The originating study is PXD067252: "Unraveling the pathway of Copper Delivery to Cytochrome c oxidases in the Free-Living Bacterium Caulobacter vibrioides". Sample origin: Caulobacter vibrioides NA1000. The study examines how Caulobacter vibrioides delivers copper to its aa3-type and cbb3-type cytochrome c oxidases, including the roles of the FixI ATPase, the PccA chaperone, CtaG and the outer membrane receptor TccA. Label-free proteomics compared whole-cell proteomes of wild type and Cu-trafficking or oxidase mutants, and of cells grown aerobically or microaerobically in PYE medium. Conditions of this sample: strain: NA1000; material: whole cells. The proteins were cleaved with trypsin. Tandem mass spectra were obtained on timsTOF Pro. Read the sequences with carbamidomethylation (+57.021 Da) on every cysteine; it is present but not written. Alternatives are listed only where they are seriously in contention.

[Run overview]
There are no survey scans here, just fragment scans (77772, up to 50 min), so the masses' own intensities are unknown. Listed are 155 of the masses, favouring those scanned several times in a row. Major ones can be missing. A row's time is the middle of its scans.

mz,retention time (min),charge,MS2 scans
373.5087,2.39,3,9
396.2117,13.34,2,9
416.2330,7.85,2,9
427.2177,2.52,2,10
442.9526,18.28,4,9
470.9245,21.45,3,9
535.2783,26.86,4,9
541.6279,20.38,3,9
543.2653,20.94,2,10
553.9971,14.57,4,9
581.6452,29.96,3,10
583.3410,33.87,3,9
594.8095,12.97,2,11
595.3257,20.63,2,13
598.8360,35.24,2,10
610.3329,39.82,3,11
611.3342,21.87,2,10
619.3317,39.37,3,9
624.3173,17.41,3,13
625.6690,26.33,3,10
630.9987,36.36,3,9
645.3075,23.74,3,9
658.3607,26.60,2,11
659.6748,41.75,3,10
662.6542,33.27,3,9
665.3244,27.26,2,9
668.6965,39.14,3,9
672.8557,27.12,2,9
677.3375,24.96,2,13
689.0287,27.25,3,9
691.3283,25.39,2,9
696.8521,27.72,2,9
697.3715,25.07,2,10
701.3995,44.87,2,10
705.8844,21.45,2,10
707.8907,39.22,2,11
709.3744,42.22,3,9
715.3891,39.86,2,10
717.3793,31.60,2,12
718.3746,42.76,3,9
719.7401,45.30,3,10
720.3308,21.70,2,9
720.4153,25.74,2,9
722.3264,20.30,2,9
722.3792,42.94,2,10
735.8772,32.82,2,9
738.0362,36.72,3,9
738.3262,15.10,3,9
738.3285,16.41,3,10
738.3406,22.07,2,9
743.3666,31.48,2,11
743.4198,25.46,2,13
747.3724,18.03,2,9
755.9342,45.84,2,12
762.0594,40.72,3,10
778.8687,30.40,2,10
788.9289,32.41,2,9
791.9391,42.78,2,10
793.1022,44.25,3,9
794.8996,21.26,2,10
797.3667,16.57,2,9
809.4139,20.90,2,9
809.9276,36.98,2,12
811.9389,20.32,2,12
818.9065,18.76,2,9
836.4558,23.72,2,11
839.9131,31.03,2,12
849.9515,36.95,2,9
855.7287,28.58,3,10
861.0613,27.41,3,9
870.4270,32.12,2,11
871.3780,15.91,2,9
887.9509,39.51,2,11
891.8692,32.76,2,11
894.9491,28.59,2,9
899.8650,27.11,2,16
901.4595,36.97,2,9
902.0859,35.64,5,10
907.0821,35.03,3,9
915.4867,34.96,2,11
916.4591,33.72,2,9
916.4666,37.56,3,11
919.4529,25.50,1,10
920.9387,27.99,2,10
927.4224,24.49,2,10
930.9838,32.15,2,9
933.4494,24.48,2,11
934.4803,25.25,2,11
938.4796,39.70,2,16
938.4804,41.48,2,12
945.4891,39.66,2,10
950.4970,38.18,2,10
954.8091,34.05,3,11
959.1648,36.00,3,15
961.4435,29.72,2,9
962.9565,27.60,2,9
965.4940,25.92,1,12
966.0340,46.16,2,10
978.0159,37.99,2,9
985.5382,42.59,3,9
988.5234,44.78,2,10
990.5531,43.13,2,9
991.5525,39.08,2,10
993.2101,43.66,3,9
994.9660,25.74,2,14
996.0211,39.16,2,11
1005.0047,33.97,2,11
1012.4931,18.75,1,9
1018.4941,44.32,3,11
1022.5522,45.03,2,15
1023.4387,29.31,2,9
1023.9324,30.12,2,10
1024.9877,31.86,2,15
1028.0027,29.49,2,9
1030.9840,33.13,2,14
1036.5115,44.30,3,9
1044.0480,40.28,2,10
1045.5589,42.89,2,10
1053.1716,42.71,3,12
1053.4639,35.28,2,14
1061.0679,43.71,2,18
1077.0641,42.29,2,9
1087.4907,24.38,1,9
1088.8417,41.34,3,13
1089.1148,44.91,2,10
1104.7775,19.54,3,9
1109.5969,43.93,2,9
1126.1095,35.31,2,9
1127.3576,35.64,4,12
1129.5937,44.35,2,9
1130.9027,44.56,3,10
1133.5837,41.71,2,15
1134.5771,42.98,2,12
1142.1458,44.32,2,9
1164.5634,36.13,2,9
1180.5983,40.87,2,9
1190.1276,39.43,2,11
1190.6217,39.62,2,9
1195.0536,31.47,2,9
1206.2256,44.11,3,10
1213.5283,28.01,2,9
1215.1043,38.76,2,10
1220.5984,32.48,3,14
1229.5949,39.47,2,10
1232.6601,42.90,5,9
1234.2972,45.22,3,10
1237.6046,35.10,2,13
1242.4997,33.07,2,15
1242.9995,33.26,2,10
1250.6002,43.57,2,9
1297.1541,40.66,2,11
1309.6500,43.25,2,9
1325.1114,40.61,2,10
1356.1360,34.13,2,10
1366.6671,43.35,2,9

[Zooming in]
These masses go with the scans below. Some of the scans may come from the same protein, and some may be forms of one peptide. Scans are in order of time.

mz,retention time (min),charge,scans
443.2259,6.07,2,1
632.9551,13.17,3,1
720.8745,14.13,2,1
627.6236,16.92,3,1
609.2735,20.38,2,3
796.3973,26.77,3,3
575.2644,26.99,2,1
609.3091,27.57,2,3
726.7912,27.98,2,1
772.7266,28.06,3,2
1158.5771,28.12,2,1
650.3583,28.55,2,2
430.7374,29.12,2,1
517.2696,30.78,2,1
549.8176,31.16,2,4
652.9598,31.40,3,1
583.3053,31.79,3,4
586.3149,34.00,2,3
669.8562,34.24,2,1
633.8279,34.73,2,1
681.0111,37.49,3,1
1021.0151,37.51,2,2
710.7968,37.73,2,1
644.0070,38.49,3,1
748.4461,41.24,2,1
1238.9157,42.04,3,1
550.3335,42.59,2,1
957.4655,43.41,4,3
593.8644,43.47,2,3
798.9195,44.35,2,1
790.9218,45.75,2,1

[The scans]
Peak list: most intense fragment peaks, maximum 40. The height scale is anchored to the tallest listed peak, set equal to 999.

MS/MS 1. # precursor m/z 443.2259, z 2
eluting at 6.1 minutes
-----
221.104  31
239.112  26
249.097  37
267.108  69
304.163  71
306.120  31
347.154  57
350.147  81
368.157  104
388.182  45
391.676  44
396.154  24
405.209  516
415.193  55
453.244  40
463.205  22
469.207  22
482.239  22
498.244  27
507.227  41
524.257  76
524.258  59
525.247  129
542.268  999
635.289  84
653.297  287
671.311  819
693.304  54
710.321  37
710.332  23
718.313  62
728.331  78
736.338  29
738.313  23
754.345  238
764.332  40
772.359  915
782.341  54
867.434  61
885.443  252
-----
Putative IDs:
- LTEHTER: confident, 99%
From: Branched-chain-amino-acid aminotransferase (ilvE, A0A0H3CB77)
Interpreted peaks:
221.104 → internal-HT-18
239.112 → internal-HT
249.097 → internal-EH-18
267.108 → internal-EH
304.163 → y2
350.147 → internal-TEH-18
368.157 → internal-TEH
388.182 → y3-17
405.209 → y3
469.207 → internal-TEHT
524.257 → y4-18
542.268 → y4
653.297 → y5-18
671.311 → y5
754.345 → y6-18
772.359 → y6
885.443 → parent

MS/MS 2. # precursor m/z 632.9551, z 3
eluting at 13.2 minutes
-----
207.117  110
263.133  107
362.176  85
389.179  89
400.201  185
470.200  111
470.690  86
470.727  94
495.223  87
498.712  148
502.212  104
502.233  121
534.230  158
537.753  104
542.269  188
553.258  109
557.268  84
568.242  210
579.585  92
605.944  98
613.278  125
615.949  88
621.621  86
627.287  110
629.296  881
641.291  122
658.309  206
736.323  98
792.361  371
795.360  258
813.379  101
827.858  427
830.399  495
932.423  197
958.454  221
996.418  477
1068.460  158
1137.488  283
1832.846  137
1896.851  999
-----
Putative IDs:
- NKGEQTTAAGM(ox)YSETHR: confident, 99%
From: Bifunctional protein FolD (folD, B8H4A3)
Interpreted peaks:
207.117 → y3(2+)
470.200 → y7(2+)
470.727 → b10-18(2+)
498.712 → y8(2+)
502.233 → y9-64(2+)
534.230 → y9(2+)
542.269 → y4
553.258 → b11(2+)
557.268 → b5
627.287 → parent-17(3+)
629.296 → y5
641.291 → b6-17
658.309 → b6
792.361 → y6
813.379 → b8-17
827.858 → y15(2+)
830.399 → b8
932.423 → y8-64
958.454 → b10
996.418 → y8
1896.851 → parent

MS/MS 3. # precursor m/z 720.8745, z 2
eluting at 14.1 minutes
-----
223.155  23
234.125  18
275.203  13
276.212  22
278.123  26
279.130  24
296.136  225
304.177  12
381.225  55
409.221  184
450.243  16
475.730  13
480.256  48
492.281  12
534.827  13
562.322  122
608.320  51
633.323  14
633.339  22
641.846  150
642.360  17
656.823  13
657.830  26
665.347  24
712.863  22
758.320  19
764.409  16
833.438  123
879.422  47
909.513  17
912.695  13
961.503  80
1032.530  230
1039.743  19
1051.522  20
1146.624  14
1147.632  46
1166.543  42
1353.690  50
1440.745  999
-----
Putative IDs:
- SAHIAQGVDATDKK: confident, 99%
From: Methionine adenosyltransferase (metK, A0A0H3C5U2)
Interpreted peaks:
275.203 → y2
278.123 → b3-18
296.136 → b3
381.225 → a4
409.221 → b4
475.730 → b10(2+)
480.256 → b5
562.322 → y5
608.320 → b6
633.323 → y12-17(2+)
641.846 → y12(2+)
665.347 → b7
764.409 → b8
833.438 → y8
879.422 → b9
961.503 → y9
1032.530 → y10
1051.522 → b11
1166.543 → b12
1353.690 → y13
1440.745 → parent

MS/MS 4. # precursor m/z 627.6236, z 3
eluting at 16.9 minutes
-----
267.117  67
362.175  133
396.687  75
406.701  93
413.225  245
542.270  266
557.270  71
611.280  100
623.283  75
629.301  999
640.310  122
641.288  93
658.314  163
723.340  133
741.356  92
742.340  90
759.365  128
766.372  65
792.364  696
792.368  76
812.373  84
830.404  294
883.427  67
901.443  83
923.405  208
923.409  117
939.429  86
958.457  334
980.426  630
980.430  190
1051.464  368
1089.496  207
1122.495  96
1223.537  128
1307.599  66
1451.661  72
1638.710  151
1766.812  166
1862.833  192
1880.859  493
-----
Against scan 2, the neutral mass is about 15.99 Da lighter. Shared peaks include that scan's b5, b6, b8, b10, y4, y5 and y6. Shifted by that mass: that scan's y8 to 980.426.
Putative IDs:
- NKGEQTTAAGMYSETHR: confident, 99%
From: Bifunctional protein FolD (folD, B8H4A3)
Interpreted peaks:
396.687 → y6(2+)
406.701 → b8-18(2+)
413.225 → y3
542.270 → y4
557.270 → b5
611.280 → y5-18
629.301 → y5
640.310 → b6-18
641.288 → b6-17
658.314 → b6
741.356 → b7-18
742.340 → b7-17
759.365 → b7
792.364 → y6
830.404 → b8
883.427 → b9-18
901.443 → b9
923.405 → y7
958.457 → b10
980.426 → y8
1051.464 → y9
1089.496 → b11
1122.495 → y10
1223.537 → y11
1638.710 → y15
1766.812 → y16
1880.859 → parent

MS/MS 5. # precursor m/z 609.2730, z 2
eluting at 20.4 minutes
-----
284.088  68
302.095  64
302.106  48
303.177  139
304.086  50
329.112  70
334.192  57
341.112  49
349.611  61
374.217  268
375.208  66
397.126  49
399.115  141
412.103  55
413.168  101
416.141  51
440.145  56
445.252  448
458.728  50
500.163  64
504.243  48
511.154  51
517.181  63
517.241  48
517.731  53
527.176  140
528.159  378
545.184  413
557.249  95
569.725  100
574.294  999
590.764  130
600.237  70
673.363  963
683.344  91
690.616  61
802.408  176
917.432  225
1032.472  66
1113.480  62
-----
Putative IDs:
- DADNEVEAAAGR: confident, 99%
From: Shikimate kinase (aroK, B8H331)
Interpreted peaks:
284.088 → b3-18
302.095 → b3
303.177 → y3
374.217 → y4
399.115 → b4-17
416.141 → b4
445.252 → y5
458.728 → y9(2+)
527.176 → b5-18
528.159 → b5-17
545.184 → b5
574.294 → y6
673.363 → y7
802.408 → y8

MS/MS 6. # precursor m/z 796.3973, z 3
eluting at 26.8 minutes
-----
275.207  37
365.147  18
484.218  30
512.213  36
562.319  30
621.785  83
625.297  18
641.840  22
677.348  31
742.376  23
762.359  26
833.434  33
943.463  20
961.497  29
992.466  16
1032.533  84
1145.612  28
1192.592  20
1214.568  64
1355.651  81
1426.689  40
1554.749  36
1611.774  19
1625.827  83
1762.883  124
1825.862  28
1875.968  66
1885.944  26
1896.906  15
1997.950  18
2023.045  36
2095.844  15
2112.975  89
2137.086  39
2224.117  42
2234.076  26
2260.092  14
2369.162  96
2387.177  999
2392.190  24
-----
Relative to scan 3, the neutral mass is about 946.44 Da heavier. The peaks in common include scan 3's y2, y5, y8, y9, y10 and y12(2+). Moved by the same mass: scan 3's b4 to 1355.651 (b12 here), b5 to 1426.689 (b13 here), b6 to 1554.749 (b14 here), b7 to 1611.774 (b15 here), b9 to 1825.862 (b17 here).
Putative IDs:
- YSNFLHGQSAHIAQGVDATDKK: confident, 99%
From: Methionine adenosyltransferase (metK, A0A0H3C5U2)
Interpreted peaks:
275.207 → y2
365.147 → b3
484.218 → a4
512.213 → b4
562.319 → y5
621.785 → b11(2+)
625.297 → b5
641.840 → y12(2+)
677.348 → y6
762.359 → b6
833.434 → y8
961.497 → y9
1032.533 → y10
1145.612 → y11
1355.651 → b12
1426.689 → b13
1554.749 → b14
1611.774 → b15
1625.827 → y16
1762.883 → y17
1825.862 → b17
1875.968 → y18
1896.906 → b18
1997.950 → b19
2023.045 → y19
2112.975 → b20
2137.086 → y20
2224.117 → y21
2387.177 → parent

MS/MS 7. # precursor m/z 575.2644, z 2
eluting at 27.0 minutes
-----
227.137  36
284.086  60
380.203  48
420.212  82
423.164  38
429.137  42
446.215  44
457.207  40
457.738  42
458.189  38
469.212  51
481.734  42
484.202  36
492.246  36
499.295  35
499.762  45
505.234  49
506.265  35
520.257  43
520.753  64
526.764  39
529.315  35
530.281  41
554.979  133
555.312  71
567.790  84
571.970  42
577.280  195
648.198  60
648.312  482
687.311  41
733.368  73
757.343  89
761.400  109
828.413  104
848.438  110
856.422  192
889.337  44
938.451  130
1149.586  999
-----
Putative IDs:
- GEDSIAELCR: probable, 90%
From: Transposase (CCNA_00661, A0A0H3C6B3)
Interpreted peaks:
284.086 → b3-18
484.202 → b5-18
577.280 → y4
648.312 → y5
761.400 → y6
848.438 → y7

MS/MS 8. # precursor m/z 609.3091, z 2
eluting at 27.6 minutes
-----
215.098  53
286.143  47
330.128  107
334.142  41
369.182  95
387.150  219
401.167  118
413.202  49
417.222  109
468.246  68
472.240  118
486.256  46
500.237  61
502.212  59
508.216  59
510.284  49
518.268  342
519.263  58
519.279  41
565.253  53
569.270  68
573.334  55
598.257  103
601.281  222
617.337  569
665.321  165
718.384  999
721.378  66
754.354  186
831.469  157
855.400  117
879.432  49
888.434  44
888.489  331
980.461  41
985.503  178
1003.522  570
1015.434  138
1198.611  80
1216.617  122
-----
Putative IDs:
- DVDGLTVTNAGR: confident, 99%
From: Bifunctional protein FolD (folD, B8H4A3)
Interpreted peaks:
330.128 → b3
387.150 → b4
417.222 → y4
472.240 → a5
500.237 → b5
518.268 → y5
601.281 → b6
617.337 → y6
718.384 → y7
831.469 → y8
888.489 → y9
985.503 → y10-18
1003.522 → y10

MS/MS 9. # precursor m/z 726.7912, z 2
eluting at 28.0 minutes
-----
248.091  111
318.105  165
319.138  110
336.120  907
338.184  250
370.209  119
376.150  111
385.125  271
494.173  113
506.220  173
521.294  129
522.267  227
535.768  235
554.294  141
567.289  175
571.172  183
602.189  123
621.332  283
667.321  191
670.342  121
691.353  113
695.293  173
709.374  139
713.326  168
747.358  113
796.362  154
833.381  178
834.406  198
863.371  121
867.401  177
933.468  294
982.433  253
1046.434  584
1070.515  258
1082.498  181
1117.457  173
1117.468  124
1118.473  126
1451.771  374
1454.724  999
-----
Putative IDs:
- DGYADAM(ox)M(ox)LDYR: probable, 90%
From: Branched-chain-amino-acid aminotransferase (ilvE, A0A0H3CB77)
Interpreted peaks:
318.105 → b3-18
336.120 → b3
338.184 → y2
713.326 → y5
796.362 → y6-64
867.401 → y7-64
982.433 → y8-64
1046.434 → y8
1117.468 → y9
1118.473 → y9 13C

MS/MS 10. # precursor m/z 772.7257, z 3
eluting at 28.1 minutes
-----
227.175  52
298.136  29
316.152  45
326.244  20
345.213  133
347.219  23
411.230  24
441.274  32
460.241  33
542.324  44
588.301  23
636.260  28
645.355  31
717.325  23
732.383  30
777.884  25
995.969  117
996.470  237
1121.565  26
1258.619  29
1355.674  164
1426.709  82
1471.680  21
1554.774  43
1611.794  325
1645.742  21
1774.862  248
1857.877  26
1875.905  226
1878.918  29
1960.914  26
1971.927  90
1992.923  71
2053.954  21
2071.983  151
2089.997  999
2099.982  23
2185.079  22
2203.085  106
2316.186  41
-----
Putative IDs:
- IIVDTYGGAAPHGGGAFSGKDPTK: confident, 99%
From: Methionine adenosyltransferase (metK, A0A0H3C5U2)
Interpreted peaks:
227.175 → b2
316.152 → internal-VDT
326.244 → b3
345.213 → y3
441.274 → b4
460.241 → y4
542.324 → b5
645.355 → y6
732.383 → y7
777.884 → y17(2+)
995.969 → y21(2+)
996.470 → y21(2+) 13C
1121.565 → y12
1258.619 → y13
1355.674 → y14
1426.709 → y15
1554.774 → y17
1611.794 → y18
1774.862 → y19
1857.877 → y20-18
1875.905 → y20
2071.983 → y22-18
2089.997 → y22
2185.079 → y23-18
2203.085 → y23

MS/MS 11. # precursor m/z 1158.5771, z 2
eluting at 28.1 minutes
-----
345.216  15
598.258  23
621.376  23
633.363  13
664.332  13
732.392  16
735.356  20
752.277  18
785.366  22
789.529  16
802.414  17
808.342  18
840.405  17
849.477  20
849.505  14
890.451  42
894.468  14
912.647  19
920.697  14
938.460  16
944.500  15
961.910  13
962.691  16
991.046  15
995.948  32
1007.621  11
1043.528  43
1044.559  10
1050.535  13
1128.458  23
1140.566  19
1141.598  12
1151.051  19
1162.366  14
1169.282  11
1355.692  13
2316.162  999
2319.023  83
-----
The same neutral mass as scan 10, at another charge and at about the same time. Recurring here: scan 10's y3, y7, y14 and y21(2+).
Putative IDs:
- IIVDTYGGAAPHGGGAFSGKDPTK: probable, 90%
From: Methionine adenosyltransferase (metK, A0A0H3C5U2)
Interpreted peaks:
345.216 → y3
732.392 → y7
890.451 → b9
938.460 → y20(2+)
995.948 → y21(2+)
1355.692 → y14
2316.162 → parent

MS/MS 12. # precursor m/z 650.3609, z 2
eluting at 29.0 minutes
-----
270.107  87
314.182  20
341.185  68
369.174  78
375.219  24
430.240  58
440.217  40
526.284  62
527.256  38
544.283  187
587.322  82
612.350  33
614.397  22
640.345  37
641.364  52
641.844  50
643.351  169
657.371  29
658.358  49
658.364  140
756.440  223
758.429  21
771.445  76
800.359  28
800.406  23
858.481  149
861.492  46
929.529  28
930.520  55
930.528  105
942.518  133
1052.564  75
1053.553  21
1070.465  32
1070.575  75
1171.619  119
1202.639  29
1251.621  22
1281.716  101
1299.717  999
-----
Putative IDs:
- KTQWLVNPTGR: confident, 99%
From: Methionine adenosyltransferase (metK, A0A0H3C5U2)
Interpreted peaks:
341.185 → b3-17
430.240 → y4
527.256 → b4-17
544.283 → b4
640.345 → b5-17
641.844 → parent-17(2+)
643.351 → y6
657.371 → b5
756.440 → b6
942.518 → y8
1052.564 → y9-18
1053.553 → y9-17
1070.575 → y9
1171.619 → y10
1299.717 → parent

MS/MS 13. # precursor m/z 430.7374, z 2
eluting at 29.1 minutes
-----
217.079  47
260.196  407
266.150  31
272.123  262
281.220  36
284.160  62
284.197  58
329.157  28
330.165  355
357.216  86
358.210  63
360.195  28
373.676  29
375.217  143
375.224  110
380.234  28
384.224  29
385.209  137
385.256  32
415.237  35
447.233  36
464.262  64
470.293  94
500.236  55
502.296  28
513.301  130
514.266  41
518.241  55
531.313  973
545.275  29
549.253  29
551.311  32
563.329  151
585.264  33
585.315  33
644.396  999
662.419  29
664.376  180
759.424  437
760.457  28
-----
Putative IDs:
- TDLVGDLK: probable, 90%
From: Methionine adenosyltransferase (metK, A0A0H3C5U2)
Interpreted peaks:
217.079 → b2
260.196 → y2
272.123 → internal-VGD
330.165 → b3
357.216 → y3-18
375.224 → y3
385.209 → internal-DLVG
513.301 → y5-18
531.313 → y5
644.396 → y6
759.424 → y7

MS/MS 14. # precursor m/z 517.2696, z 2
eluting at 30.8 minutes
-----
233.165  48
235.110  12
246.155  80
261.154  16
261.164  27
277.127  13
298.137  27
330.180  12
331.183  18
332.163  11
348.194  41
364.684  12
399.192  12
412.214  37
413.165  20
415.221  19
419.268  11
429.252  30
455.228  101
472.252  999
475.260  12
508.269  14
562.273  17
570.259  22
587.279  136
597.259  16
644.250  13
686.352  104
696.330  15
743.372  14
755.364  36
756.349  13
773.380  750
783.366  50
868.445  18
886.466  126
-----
Putative IDs:
- FLSVDPEAR: confident, 99%
From: Methionine adenosyltransferase (metK, A0A0H3C5U2)
Interpreted peaks:
233.165 → a2
246.155 → y2
261.164 → b2
330.180 → b3-18
348.194 → b3
413.165 → internal-DPEA
415.221 → internal-LSVD
429.252 → b4-18
455.228 → y4-17
472.252 → y4
508.269 → parent-18(2+)
570.259 → y5-17
587.279 → y5
686.352 → y6
755.364 → y7-18
756.349 → y7-17
773.380 → y7
868.445 → y8-18
886.466 → y8

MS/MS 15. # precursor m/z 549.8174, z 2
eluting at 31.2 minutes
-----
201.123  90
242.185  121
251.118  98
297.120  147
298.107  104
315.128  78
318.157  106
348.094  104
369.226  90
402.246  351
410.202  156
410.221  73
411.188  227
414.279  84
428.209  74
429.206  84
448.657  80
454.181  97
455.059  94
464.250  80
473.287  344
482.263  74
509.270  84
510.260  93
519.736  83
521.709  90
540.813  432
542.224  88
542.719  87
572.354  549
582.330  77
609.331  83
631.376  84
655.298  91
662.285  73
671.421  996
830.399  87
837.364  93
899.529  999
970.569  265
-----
Putative IDs:
- QADIVVAAVGR: confident, 99%
From: Bifunctional protein FolD (folD, B8H4A3)
Interpreted peaks:
297.120 → b3-18
298.107 → b3-17
315.128 → b3
402.246 → y4
410.202 → b4-18
411.188 → b4-17
428.209 → b4
473.287 → y5
509.270 → b5-18
510.260 → b5-17
540.813 → parent-18(2+)
572.354 → y6
609.331 → b6-17
671.421 → y7
899.529 → y9
970.569 → y10

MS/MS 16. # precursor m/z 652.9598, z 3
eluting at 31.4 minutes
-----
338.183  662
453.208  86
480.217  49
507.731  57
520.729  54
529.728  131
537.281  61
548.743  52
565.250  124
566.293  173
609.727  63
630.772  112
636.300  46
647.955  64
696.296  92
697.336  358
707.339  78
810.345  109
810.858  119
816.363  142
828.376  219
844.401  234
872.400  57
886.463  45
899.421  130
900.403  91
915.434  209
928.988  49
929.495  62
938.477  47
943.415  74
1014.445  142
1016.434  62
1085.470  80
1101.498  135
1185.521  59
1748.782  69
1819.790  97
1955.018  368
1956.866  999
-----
Putative IDs:
- HAAEKDGYADAMMLDYR: confident, 99%
From: Branched-chain-amino-acid aminotransferase (ilvE, A0A0H3CB77)
Interpreted peaks:
338.183 → y2
453.208 → y3
507.731 → y8(2+)
520.729 → b10-18(2+)
529.728 → b10(2+)
537.281 → b5
565.250 → b11(2+)
566.293 → y4
630.772 → b12(2+)
696.296 → b13(2+)
697.336 → y5
810.345 → b15(2+)
828.376 → y6
844.401 → a8
872.400 → b8
899.421 → y7
915.434 → a9
943.415 → b9
1014.445 → y8
1085.470 → y9
1748.782 → y15
1819.790 → y16
1956.866 → parent

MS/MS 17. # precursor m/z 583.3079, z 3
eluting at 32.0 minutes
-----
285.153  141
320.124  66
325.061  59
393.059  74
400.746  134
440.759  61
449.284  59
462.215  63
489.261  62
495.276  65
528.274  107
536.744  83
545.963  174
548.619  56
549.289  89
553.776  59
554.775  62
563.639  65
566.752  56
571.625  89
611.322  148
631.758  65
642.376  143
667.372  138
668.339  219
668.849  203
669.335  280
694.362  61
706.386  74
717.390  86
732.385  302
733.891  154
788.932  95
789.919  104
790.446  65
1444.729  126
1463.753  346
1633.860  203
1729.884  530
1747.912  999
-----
Putative IDs:
- NGLKDCYVRPIAWR: confident, 99%
From: Branched-chain-amino-acid aminotransferase (ilvE, A0A0H3CB77)
Interpreted peaks:
285.153 → b3
440.759 → y7-17(2+)
528.274 → b5
553.776 → b9(2+)
642.376 → y5
668.339 → y10(2+)
694.362 → b12(2+)
732.385 → y11(2+)
788.932 → y12(2+)
1463.753 → y11
1633.860 → y13
1747.912 → parent

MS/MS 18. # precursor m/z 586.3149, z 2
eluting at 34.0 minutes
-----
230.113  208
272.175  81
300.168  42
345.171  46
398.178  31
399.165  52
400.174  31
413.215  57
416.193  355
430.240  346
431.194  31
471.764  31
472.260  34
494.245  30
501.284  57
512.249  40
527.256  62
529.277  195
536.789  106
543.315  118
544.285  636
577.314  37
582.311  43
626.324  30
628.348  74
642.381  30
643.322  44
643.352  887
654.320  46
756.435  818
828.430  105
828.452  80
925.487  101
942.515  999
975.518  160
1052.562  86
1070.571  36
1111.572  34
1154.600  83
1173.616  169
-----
Compared with scan 12, this peptide measures about 128.09 Da lighter. Shared peaks include that scan's y4, y6, y8 and y9. Moved by the same mass: scan 12's b4 to 416.193 (b3 here), b5 to 529.277 (b4 here), b6 to 628.348 (b5 here).
Putative IDs:
- TQWLVNPTGR: confident, 99%
From: Methionine adenosyltransferase (metK, A0A0H3C5U2)
Interpreted peaks:
230.113 → b2
272.175 → internal-WL-28
300.168 → internal-WL
398.178 → b3-18
399.165 → b3-17
413.215 → y4-17
416.193 → b3
430.240 → y4
471.764 → y8(2+)
501.284 → a4
512.249 → b4-17
527.256 → y5-17
529.277 → b4
544.285 → y5
577.314 → parent-18(2+)
626.324 → y6-17
628.348 → b5
643.352 → y6
756.435 → y7
925.487 → y8-17
942.515 → y8
1052.562 → y9-18
1070.571 → y9

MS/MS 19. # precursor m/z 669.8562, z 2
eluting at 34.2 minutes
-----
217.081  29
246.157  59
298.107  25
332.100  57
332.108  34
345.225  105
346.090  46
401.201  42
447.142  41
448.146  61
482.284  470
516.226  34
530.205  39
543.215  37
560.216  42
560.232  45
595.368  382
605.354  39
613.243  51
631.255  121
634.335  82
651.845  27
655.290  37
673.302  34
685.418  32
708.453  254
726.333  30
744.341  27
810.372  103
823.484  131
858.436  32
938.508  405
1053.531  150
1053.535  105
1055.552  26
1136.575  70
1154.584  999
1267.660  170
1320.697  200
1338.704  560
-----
Putative IDs:
- ALTDDDLLHVAR: confident, 99%
From: DUF2336 domain-containing protein (CC_2637, Q9A532)
Interpreted peaks:
217.081 → internal-TD
246.157 → y2
332.108 → internal-TDD
345.225 → y3
346.090 → internal-DDD
401.201 → b4
482.284 → y4
516.226 → b5
595.368 → y5
613.243 → b6-18
631.255 → b6
634.335 → y11(2+)
708.453 → y6
726.333 → b7-18
744.341 → b7
823.484 → y7
938.508 → y8
1053.531 → y9
1136.575 → y10-18
1154.584 → y10
1267.660 → y11
1338.704 → parent

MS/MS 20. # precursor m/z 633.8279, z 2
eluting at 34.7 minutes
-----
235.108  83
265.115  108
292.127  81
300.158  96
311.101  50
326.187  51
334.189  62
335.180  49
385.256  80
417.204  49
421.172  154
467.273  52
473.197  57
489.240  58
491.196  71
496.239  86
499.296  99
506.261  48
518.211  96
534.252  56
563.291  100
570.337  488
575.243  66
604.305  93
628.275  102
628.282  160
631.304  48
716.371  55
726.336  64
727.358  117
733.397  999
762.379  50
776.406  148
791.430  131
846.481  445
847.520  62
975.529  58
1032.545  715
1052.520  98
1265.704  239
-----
Putative IDs:
- AYGELYANLPR: confident, 99%
From: DUF2336 domain-containing protein (CC_2637, Q9A532)
Interpreted peaks:
235.108 → b2
292.127 → b3
300.158 → internal-GEL
385.256 → y3
421.172 → b4
499.296 → y4
506.261 → a5
534.252 → b5
570.337 → y5
716.371 → y6-17
733.397 → y6
846.481 → y7
975.529 → y8
1032.545 → y9

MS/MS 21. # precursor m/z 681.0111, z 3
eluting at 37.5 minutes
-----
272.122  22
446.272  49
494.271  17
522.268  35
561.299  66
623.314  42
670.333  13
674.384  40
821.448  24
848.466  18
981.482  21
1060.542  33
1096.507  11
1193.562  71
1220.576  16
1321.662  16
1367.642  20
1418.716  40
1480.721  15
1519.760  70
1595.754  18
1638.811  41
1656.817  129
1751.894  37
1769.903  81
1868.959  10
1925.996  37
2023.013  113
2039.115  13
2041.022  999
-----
Putative IDs:
- DGVLHTPKPDCFLDGITR: confident, 99%
From: Branched-chain-amino-acid aminotransferase (ilvE, A0A0H3CB77)
Interpreted peaks:
272.122 → b3
446.272 → y4
494.271 → a5
522.268 → b5
561.299 → y5
623.314 → b6
674.384 → y6
821.448 → y7
848.466 → b8
981.482 → y8
1060.542 → b10
1096.507 → y9
1193.562 → y10
1220.576 → b11
1321.662 → y11
1367.642 → b12
1418.716 → y12
1480.721 → b13
1519.760 → y13
1595.754 → b14
1638.811 → y14-18
1656.817 → y14
1751.894 → y15-18
1769.903 → y15
1868.959 → y16
1925.996 → y17
2041.022 → parent

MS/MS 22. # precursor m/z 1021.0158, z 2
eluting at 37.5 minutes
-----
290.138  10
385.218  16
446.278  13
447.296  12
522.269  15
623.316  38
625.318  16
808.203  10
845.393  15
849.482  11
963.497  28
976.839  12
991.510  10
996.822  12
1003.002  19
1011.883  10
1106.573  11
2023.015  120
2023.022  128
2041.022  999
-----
The same neutral mass as scan 21, in a different charge state and at about the same time. The peaks in common include scan 21's b5, b6 and y4.
Putative IDs:
- DGVLHTPKPDCFLDGITR: possible, 60%
- none of these: possible, 40%
From: Branched-chain-amino-acid aminotransferase (ilvE, A0A0H3CB77), if the peptide is right
Interpreted peaks:
446.278 → y4
522.269 → b5
623.316 → b6
963.497 → y17(2+)
2041.022 → parent

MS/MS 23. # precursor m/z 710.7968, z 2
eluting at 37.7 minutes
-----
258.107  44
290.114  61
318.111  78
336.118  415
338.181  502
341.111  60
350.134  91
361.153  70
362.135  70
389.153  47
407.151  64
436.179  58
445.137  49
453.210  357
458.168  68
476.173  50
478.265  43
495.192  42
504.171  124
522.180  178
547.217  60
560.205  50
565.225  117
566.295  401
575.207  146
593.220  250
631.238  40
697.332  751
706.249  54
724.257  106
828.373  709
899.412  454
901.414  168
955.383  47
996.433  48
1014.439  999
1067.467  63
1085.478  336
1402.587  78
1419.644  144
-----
Compared with scan 9, this peptide measures about 31.99 Da lighter. The peaks in common include that scan's b3 and y2. Moved by the same mass: scan 9's y8 to 1014.439, y9 to 1085.478.
Putative IDs:
- DGYADAMMLDYR: confident, 99%
From: Branched-chain-amino-acid aminotransferase (ilvE, A0A0H3CB77)
Interpreted peaks:
258.107 → internal-ADA
318.111 → b3-18
336.118 → b3
338.181 → y2
350.134 → internal-YAD
407.151 → b4
436.179 → y3-17
453.210 → y3
504.171 → b5-18
522.180 → b5
565.225 → a6
566.295 → y4
575.207 → b6-18
593.220 → b6
697.332 → y5
706.249 → b7-18
724.257 → b7
828.373 → y6
899.412 → y7
996.433 → y8-18
1014.439 → y8
1067.467 → y9-18
1085.478 → y9

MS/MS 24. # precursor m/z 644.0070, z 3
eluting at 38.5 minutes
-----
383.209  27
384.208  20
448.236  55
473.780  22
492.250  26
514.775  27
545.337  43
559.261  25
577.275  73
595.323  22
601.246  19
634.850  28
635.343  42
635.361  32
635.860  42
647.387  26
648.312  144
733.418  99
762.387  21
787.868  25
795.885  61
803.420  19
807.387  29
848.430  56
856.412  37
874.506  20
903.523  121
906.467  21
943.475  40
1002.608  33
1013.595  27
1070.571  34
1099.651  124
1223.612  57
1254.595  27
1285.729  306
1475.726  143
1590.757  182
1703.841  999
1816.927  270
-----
Relative to scan 7, this peptide measures about 780.48 Da heavier. The peaks in common include scan 7's y4, y5 and y7.
Putative IDs:
- IILDGLRGEDSIAELCR: confident, 99%
From: Transposase (CCNA_00661, A0A0H3C6B3)
Interpreted peaks:
448.236 → y3
559.261 → y4-18
577.275 → y4
648.312 → y5
795.885 → y14(2+)
848.430 → y7
1475.726 → y13
1590.757 → y14
1703.841 → y15
1816.927 → y16
Probably co-isolated: WPVGLSTTVAVR, charge 2, m/z 643.37; its peaks: b3 383.209, y5 545.337, y7 733.418, y9 903.523, y11 1099.651

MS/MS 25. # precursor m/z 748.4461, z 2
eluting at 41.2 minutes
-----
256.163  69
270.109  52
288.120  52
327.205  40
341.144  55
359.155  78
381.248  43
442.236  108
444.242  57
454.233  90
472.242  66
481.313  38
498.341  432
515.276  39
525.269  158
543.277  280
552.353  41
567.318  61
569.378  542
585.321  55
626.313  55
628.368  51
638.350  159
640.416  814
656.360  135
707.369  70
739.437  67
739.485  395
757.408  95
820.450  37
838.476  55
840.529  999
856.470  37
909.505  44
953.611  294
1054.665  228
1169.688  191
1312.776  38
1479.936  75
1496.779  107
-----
Putative IDs:
- ALAADTITVAAPILR: confident, 99%
From: DUF2336 domain-containing protein (CC_2637, Q9A532)
Interpreted peaks:
256.163 → b3
270.109 → internal-ADT-18
288.120 → internal-ADT
327.205 → b4
359.155 → internal-AADT
442.236 → b5
481.313 → y4-17
498.341 → y4
525.269 → b6-18
543.277 → b6
552.353 → y5-17
569.378 → y5
628.368 → a7
638.350 → b7-18
640.416 → y6
656.360 → b7
739.437 → parent-18(2+)
739.485 → y7
757.408 → b8
838.476 → b9-18
840.529 → y8
856.470 → b9
909.505 → b10-18
953.611 → y9
1054.665 → y10
1169.688 → y11

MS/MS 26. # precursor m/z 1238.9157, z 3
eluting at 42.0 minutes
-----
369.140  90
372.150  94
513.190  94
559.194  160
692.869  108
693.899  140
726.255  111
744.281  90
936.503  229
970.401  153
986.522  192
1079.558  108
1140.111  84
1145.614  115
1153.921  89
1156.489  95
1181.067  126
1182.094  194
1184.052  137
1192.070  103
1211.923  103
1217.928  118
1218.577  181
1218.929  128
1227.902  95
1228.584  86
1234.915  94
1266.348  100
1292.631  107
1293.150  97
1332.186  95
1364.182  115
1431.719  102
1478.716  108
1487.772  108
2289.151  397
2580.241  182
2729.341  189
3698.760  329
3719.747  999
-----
Putative IDs:
- EEGAGDQGIMFGYASTETPELM(ox)PATLQYSHNILK: possible, 60%
- none of these: possible, 40%
From: Methionine adenosyltransferase (metK, A0A0H3C5U2), if the peptide is right
Interpreted peaks:
369.140 → b4-18
372.150 → internal-AGDQ
559.194 → b6
692.869 → y12(2+)
726.255 → b8-18
744.281 → b8
970.401 → b10-18
986.522 → y17(2+)
1364.182 → y24(2+)
2289.151 → y20
2580.241 → y23

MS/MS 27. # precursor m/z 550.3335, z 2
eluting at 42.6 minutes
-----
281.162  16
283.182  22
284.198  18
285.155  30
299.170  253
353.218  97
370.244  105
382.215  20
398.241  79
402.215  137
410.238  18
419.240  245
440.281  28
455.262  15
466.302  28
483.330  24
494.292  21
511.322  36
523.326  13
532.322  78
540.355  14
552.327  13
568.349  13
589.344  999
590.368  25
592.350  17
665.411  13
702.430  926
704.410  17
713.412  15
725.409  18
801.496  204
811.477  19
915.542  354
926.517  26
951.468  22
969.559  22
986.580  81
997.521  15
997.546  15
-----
Putative IDs:
- LANVLGLPFR: confident, 99%
From: Shikimate kinase (aroK, B8H331)
Interpreted peaks:
281.162 → b3-18
284.198 → internal-LGL
285.155 → internal-ANV
299.170 → b3
370.244 → a4
398.241 → b4
402.215 → y3-17
419.240 → y3
483.330 → a5
494.292 → b5-17
511.322 → b5
532.322 → y4
568.349 → b6
589.344 → y5
702.430 → y6
801.496 → y7
915.542 → y8
969.559 → y9-17
986.580 → y9

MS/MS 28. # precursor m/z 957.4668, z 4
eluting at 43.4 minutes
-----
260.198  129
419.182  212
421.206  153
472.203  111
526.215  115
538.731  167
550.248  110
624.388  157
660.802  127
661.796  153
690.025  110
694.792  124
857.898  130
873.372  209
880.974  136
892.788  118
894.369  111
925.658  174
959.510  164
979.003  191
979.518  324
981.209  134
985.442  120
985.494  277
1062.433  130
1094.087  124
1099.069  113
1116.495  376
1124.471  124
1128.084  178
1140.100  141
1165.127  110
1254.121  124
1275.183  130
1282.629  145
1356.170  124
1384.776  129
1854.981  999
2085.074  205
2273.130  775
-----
Putative IDs:
- KEEGAGDQGIMFGYASTETPELMPATLQYSHNILK: probable, 90%
From: Methionine adenosyltransferase (metK, A0A0H3C5U2)
Interpreted peaks:
260.198 → y2
550.248 → b11-17(2+)
624.388 → y5
660.802 → b13(2+)
985.442 → b10
985.494 → y8-17
1116.495 → b11
1128.084 → y20-18(2+)
1254.121 → y22(2+)
1282.629 → y23(2+)
1356.170 → y24(2+)
1384.776 → y12
1854.981 → y16
2085.074 → y18
2273.130 → y20

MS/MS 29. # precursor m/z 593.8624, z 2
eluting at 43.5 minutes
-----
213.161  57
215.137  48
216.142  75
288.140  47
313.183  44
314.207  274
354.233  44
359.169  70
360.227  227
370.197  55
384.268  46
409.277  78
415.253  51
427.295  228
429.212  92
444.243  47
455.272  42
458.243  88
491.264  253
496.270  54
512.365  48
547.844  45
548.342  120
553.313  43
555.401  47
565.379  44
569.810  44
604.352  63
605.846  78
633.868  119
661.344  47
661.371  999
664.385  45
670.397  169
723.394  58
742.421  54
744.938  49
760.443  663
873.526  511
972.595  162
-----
Putative IDs:
- TIVLVGLMGVGK: confident, 99%
From: Shikimate kinase (aroK, B8H331)
Interpreted peaks:
213.161 → internal-IV
215.137 → b2
288.140 → internal-MGV
314.207 → b3
360.227 → y4
409.277 → b4-18
427.295 → b4
491.264 → y5
565.379 → b6-18
604.352 → y6
661.371 → y7
760.443 → y8
873.526 → y9
972.595 → y10

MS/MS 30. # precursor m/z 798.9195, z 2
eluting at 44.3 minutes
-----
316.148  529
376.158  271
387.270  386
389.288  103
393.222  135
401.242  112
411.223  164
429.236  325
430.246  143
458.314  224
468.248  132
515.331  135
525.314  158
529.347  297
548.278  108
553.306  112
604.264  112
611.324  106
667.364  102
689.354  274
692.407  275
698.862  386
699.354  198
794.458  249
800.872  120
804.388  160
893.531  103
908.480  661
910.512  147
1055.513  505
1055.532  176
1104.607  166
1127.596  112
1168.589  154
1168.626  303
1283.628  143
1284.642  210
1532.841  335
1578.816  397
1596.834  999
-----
Putative IDs:
- LSLDLM(ox)DTYAALVR: confident, 99%
From: Branched-chain-amino-acid aminotransferase (ilvE, A0A0H3CB77)
Interpreted peaks:
316.148 → internal-SLD
387.270 → y3
401.242 → a4
411.223 → b4-18
429.236 → b4
458.314 → y4
529.347 → y5
689.354 → b6
692.407 → y6
698.862 → y12(2+)
804.388 → b7
908.480 → y8
1055.513 → y9
1104.607 → y10-64
1168.589 → y10
1283.628 → y11
1284.642 → y11 13C
1596.834 → parent

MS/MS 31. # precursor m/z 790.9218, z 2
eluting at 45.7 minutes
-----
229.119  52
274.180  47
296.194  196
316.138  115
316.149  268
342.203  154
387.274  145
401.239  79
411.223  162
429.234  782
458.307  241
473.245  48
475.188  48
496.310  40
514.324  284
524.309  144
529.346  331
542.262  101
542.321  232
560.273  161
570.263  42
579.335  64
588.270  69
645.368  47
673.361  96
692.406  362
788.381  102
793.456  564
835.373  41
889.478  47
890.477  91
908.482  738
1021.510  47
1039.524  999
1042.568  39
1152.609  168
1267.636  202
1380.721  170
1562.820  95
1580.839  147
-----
Compared with scan 30, this peptide measures about 16.00 Da lighter. Shared peaks include that scan's b4, y3, y4, y5, y6 and y8. Moved by the same mass: that scan's b6 to 673.361, b7 to 788.381, y9 to 1039.524, y10 to 1152.609, y11 to 1267.636.
Putative IDs:
- LSLDLMDTYAALVR: confident, 99%
From: Branched-chain-amino-acid aminotransferase (ilvE, A0A0H3CB77)
Interpreted peaks:
229.119 → internal-LD
296.194 → b3-18
316.149 → internal-SLD
342.203 → internal-LDL
387.274 → y3
401.239 → a4
411.223 → b4-18
429.234 → b4
458.307 → y4
473.245 → internal-LDLM
475.188 → internal-DLMD
514.324 → a5
524.309 → b5-18
529.346 → y5
542.321 → b5
645.368 → a6
673.361 → b6
692.406 → y6
788.381 → b7
793.456 → y7
890.477 → y8-18
908.482 → y8
1021.510 → y9-18
1039.524 → y9
1152.609 → y10
1267.636 → y11
1380.721 → y12
1580.839 → parent

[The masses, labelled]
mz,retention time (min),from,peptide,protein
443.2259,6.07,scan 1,LTEHTER,ilvE
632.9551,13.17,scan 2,NKGEQTTAAGM(ox)YSETHR,folD
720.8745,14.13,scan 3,SAHIAQGVDATDKK,metK
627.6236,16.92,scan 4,NKGEQTTAAGMYSETHR,folD
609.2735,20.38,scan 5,DADNEVEAAAGR,aroK
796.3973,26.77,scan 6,YSNFLHGQSAHIAQGVDATDKK,metK
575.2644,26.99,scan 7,GEDSIAELCR,Transposase (A0A0H3C6B3)
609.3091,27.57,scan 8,DVDGLTVTNAGR,folD
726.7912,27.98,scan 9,DGYADAM(ox)M(ox)LDYR,ilvE
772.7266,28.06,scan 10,IIVDTYGGAAPHGGGAFSGKDPTK,metK
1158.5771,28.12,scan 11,IIVDTYGGAAPHGGGAFSGKDPTK,metK
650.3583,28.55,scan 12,KTQWLVNPTGR,metK
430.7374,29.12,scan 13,TDLVGDLK,metK
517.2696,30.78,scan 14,FLSVDPEAR,metK
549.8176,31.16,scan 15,QADIVVAAVGR,folD
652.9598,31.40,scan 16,HAAEKDGYADAMMLDYR,ilvE
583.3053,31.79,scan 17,NGLKDCYVRPIAWR,ilvE
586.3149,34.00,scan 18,TQWLVNPTGR,metK
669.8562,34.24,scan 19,ALTDDDLLHVAR,DUF2336 domain-containing protein (Q9A532)
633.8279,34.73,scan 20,AYGELYANLPR,DUF2336 domain-containing protein (Q9A532)
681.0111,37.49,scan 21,DGVLHTPKPDCFLDGITR,ilvE
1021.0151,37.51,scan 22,DGVLHTPKPDCFLDGITR (uncertain),"ilvE, if the peptide is right"
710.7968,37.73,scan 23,DGYADAMMLDYR,ilvE
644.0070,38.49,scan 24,IILDGLRGEDSIAELCR,Transposase (A0A0H3C6B3)
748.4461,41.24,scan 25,ALAADTITVAAPILR,DUF2336 domain-containing protein (Q9A532)
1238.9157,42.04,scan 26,EEGAGDQGIMFGYASTETPELM(ox)PATLQYSHNILK (uncertain),"metK, if the peptide is right"
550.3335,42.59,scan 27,LANVLGLPFR,aroK
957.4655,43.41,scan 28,KEEGAGDQGIMFGYASTETPELMPATLQYSHNILK,metK
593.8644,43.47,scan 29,TIVLVGLMGVGK,aroK
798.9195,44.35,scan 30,LSLDLM(ox)DTYAALVR,ilvE
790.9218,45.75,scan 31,LSLDLMDTYAALVR,ilvE

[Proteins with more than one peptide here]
- Scans 1, 9, 16, 17, 21, 23, 30 and 31: 6 peptides of Branched-chain-amino-acid aminotransferase (ilvE, A0A0H3CB77). These scans cover residues 54-60, 90-103, 172-188, 204-221 and 276-289 of its 296 residues. Scan 22 may belong here too.
- Scans 2, 4, 8 and 15: 3 peptides of Bifunctional protein FolD (folD, B8H4A3). These scans cover residues 54-70, 120-131 and 203-213 of its 297 residues.
- Scans 3, 6, 10, 11, 12, 13, 14, 18 and 28: 8 peptides of Methionine adenosyltransferase (metK, A0A0H3C5U2). These scans cover residues 33-41, 107-162, 240-250, 267-290 and 397-404 of its 407 residues. Scan 26 may belong here too.
- Scans 5, 27 and 29: 3 peptides of Shikimate kinase (aroK, B8H331). These scans cover residues 33-44 and 51-72 of its 200 residues.
- Scans 7 and 24: 2 peptides of Transposase (CCNA_00661, A0A0H3C6B3). These scans cover residues 55-71 of its 144 residues.
- Scans 19, 20 and 25: 3 peptides of DUF2336 domain-containing protein (CC_2637, Q9A532). These scans cover residues 93-107, 111-122 and 342-352 of its 374 residues.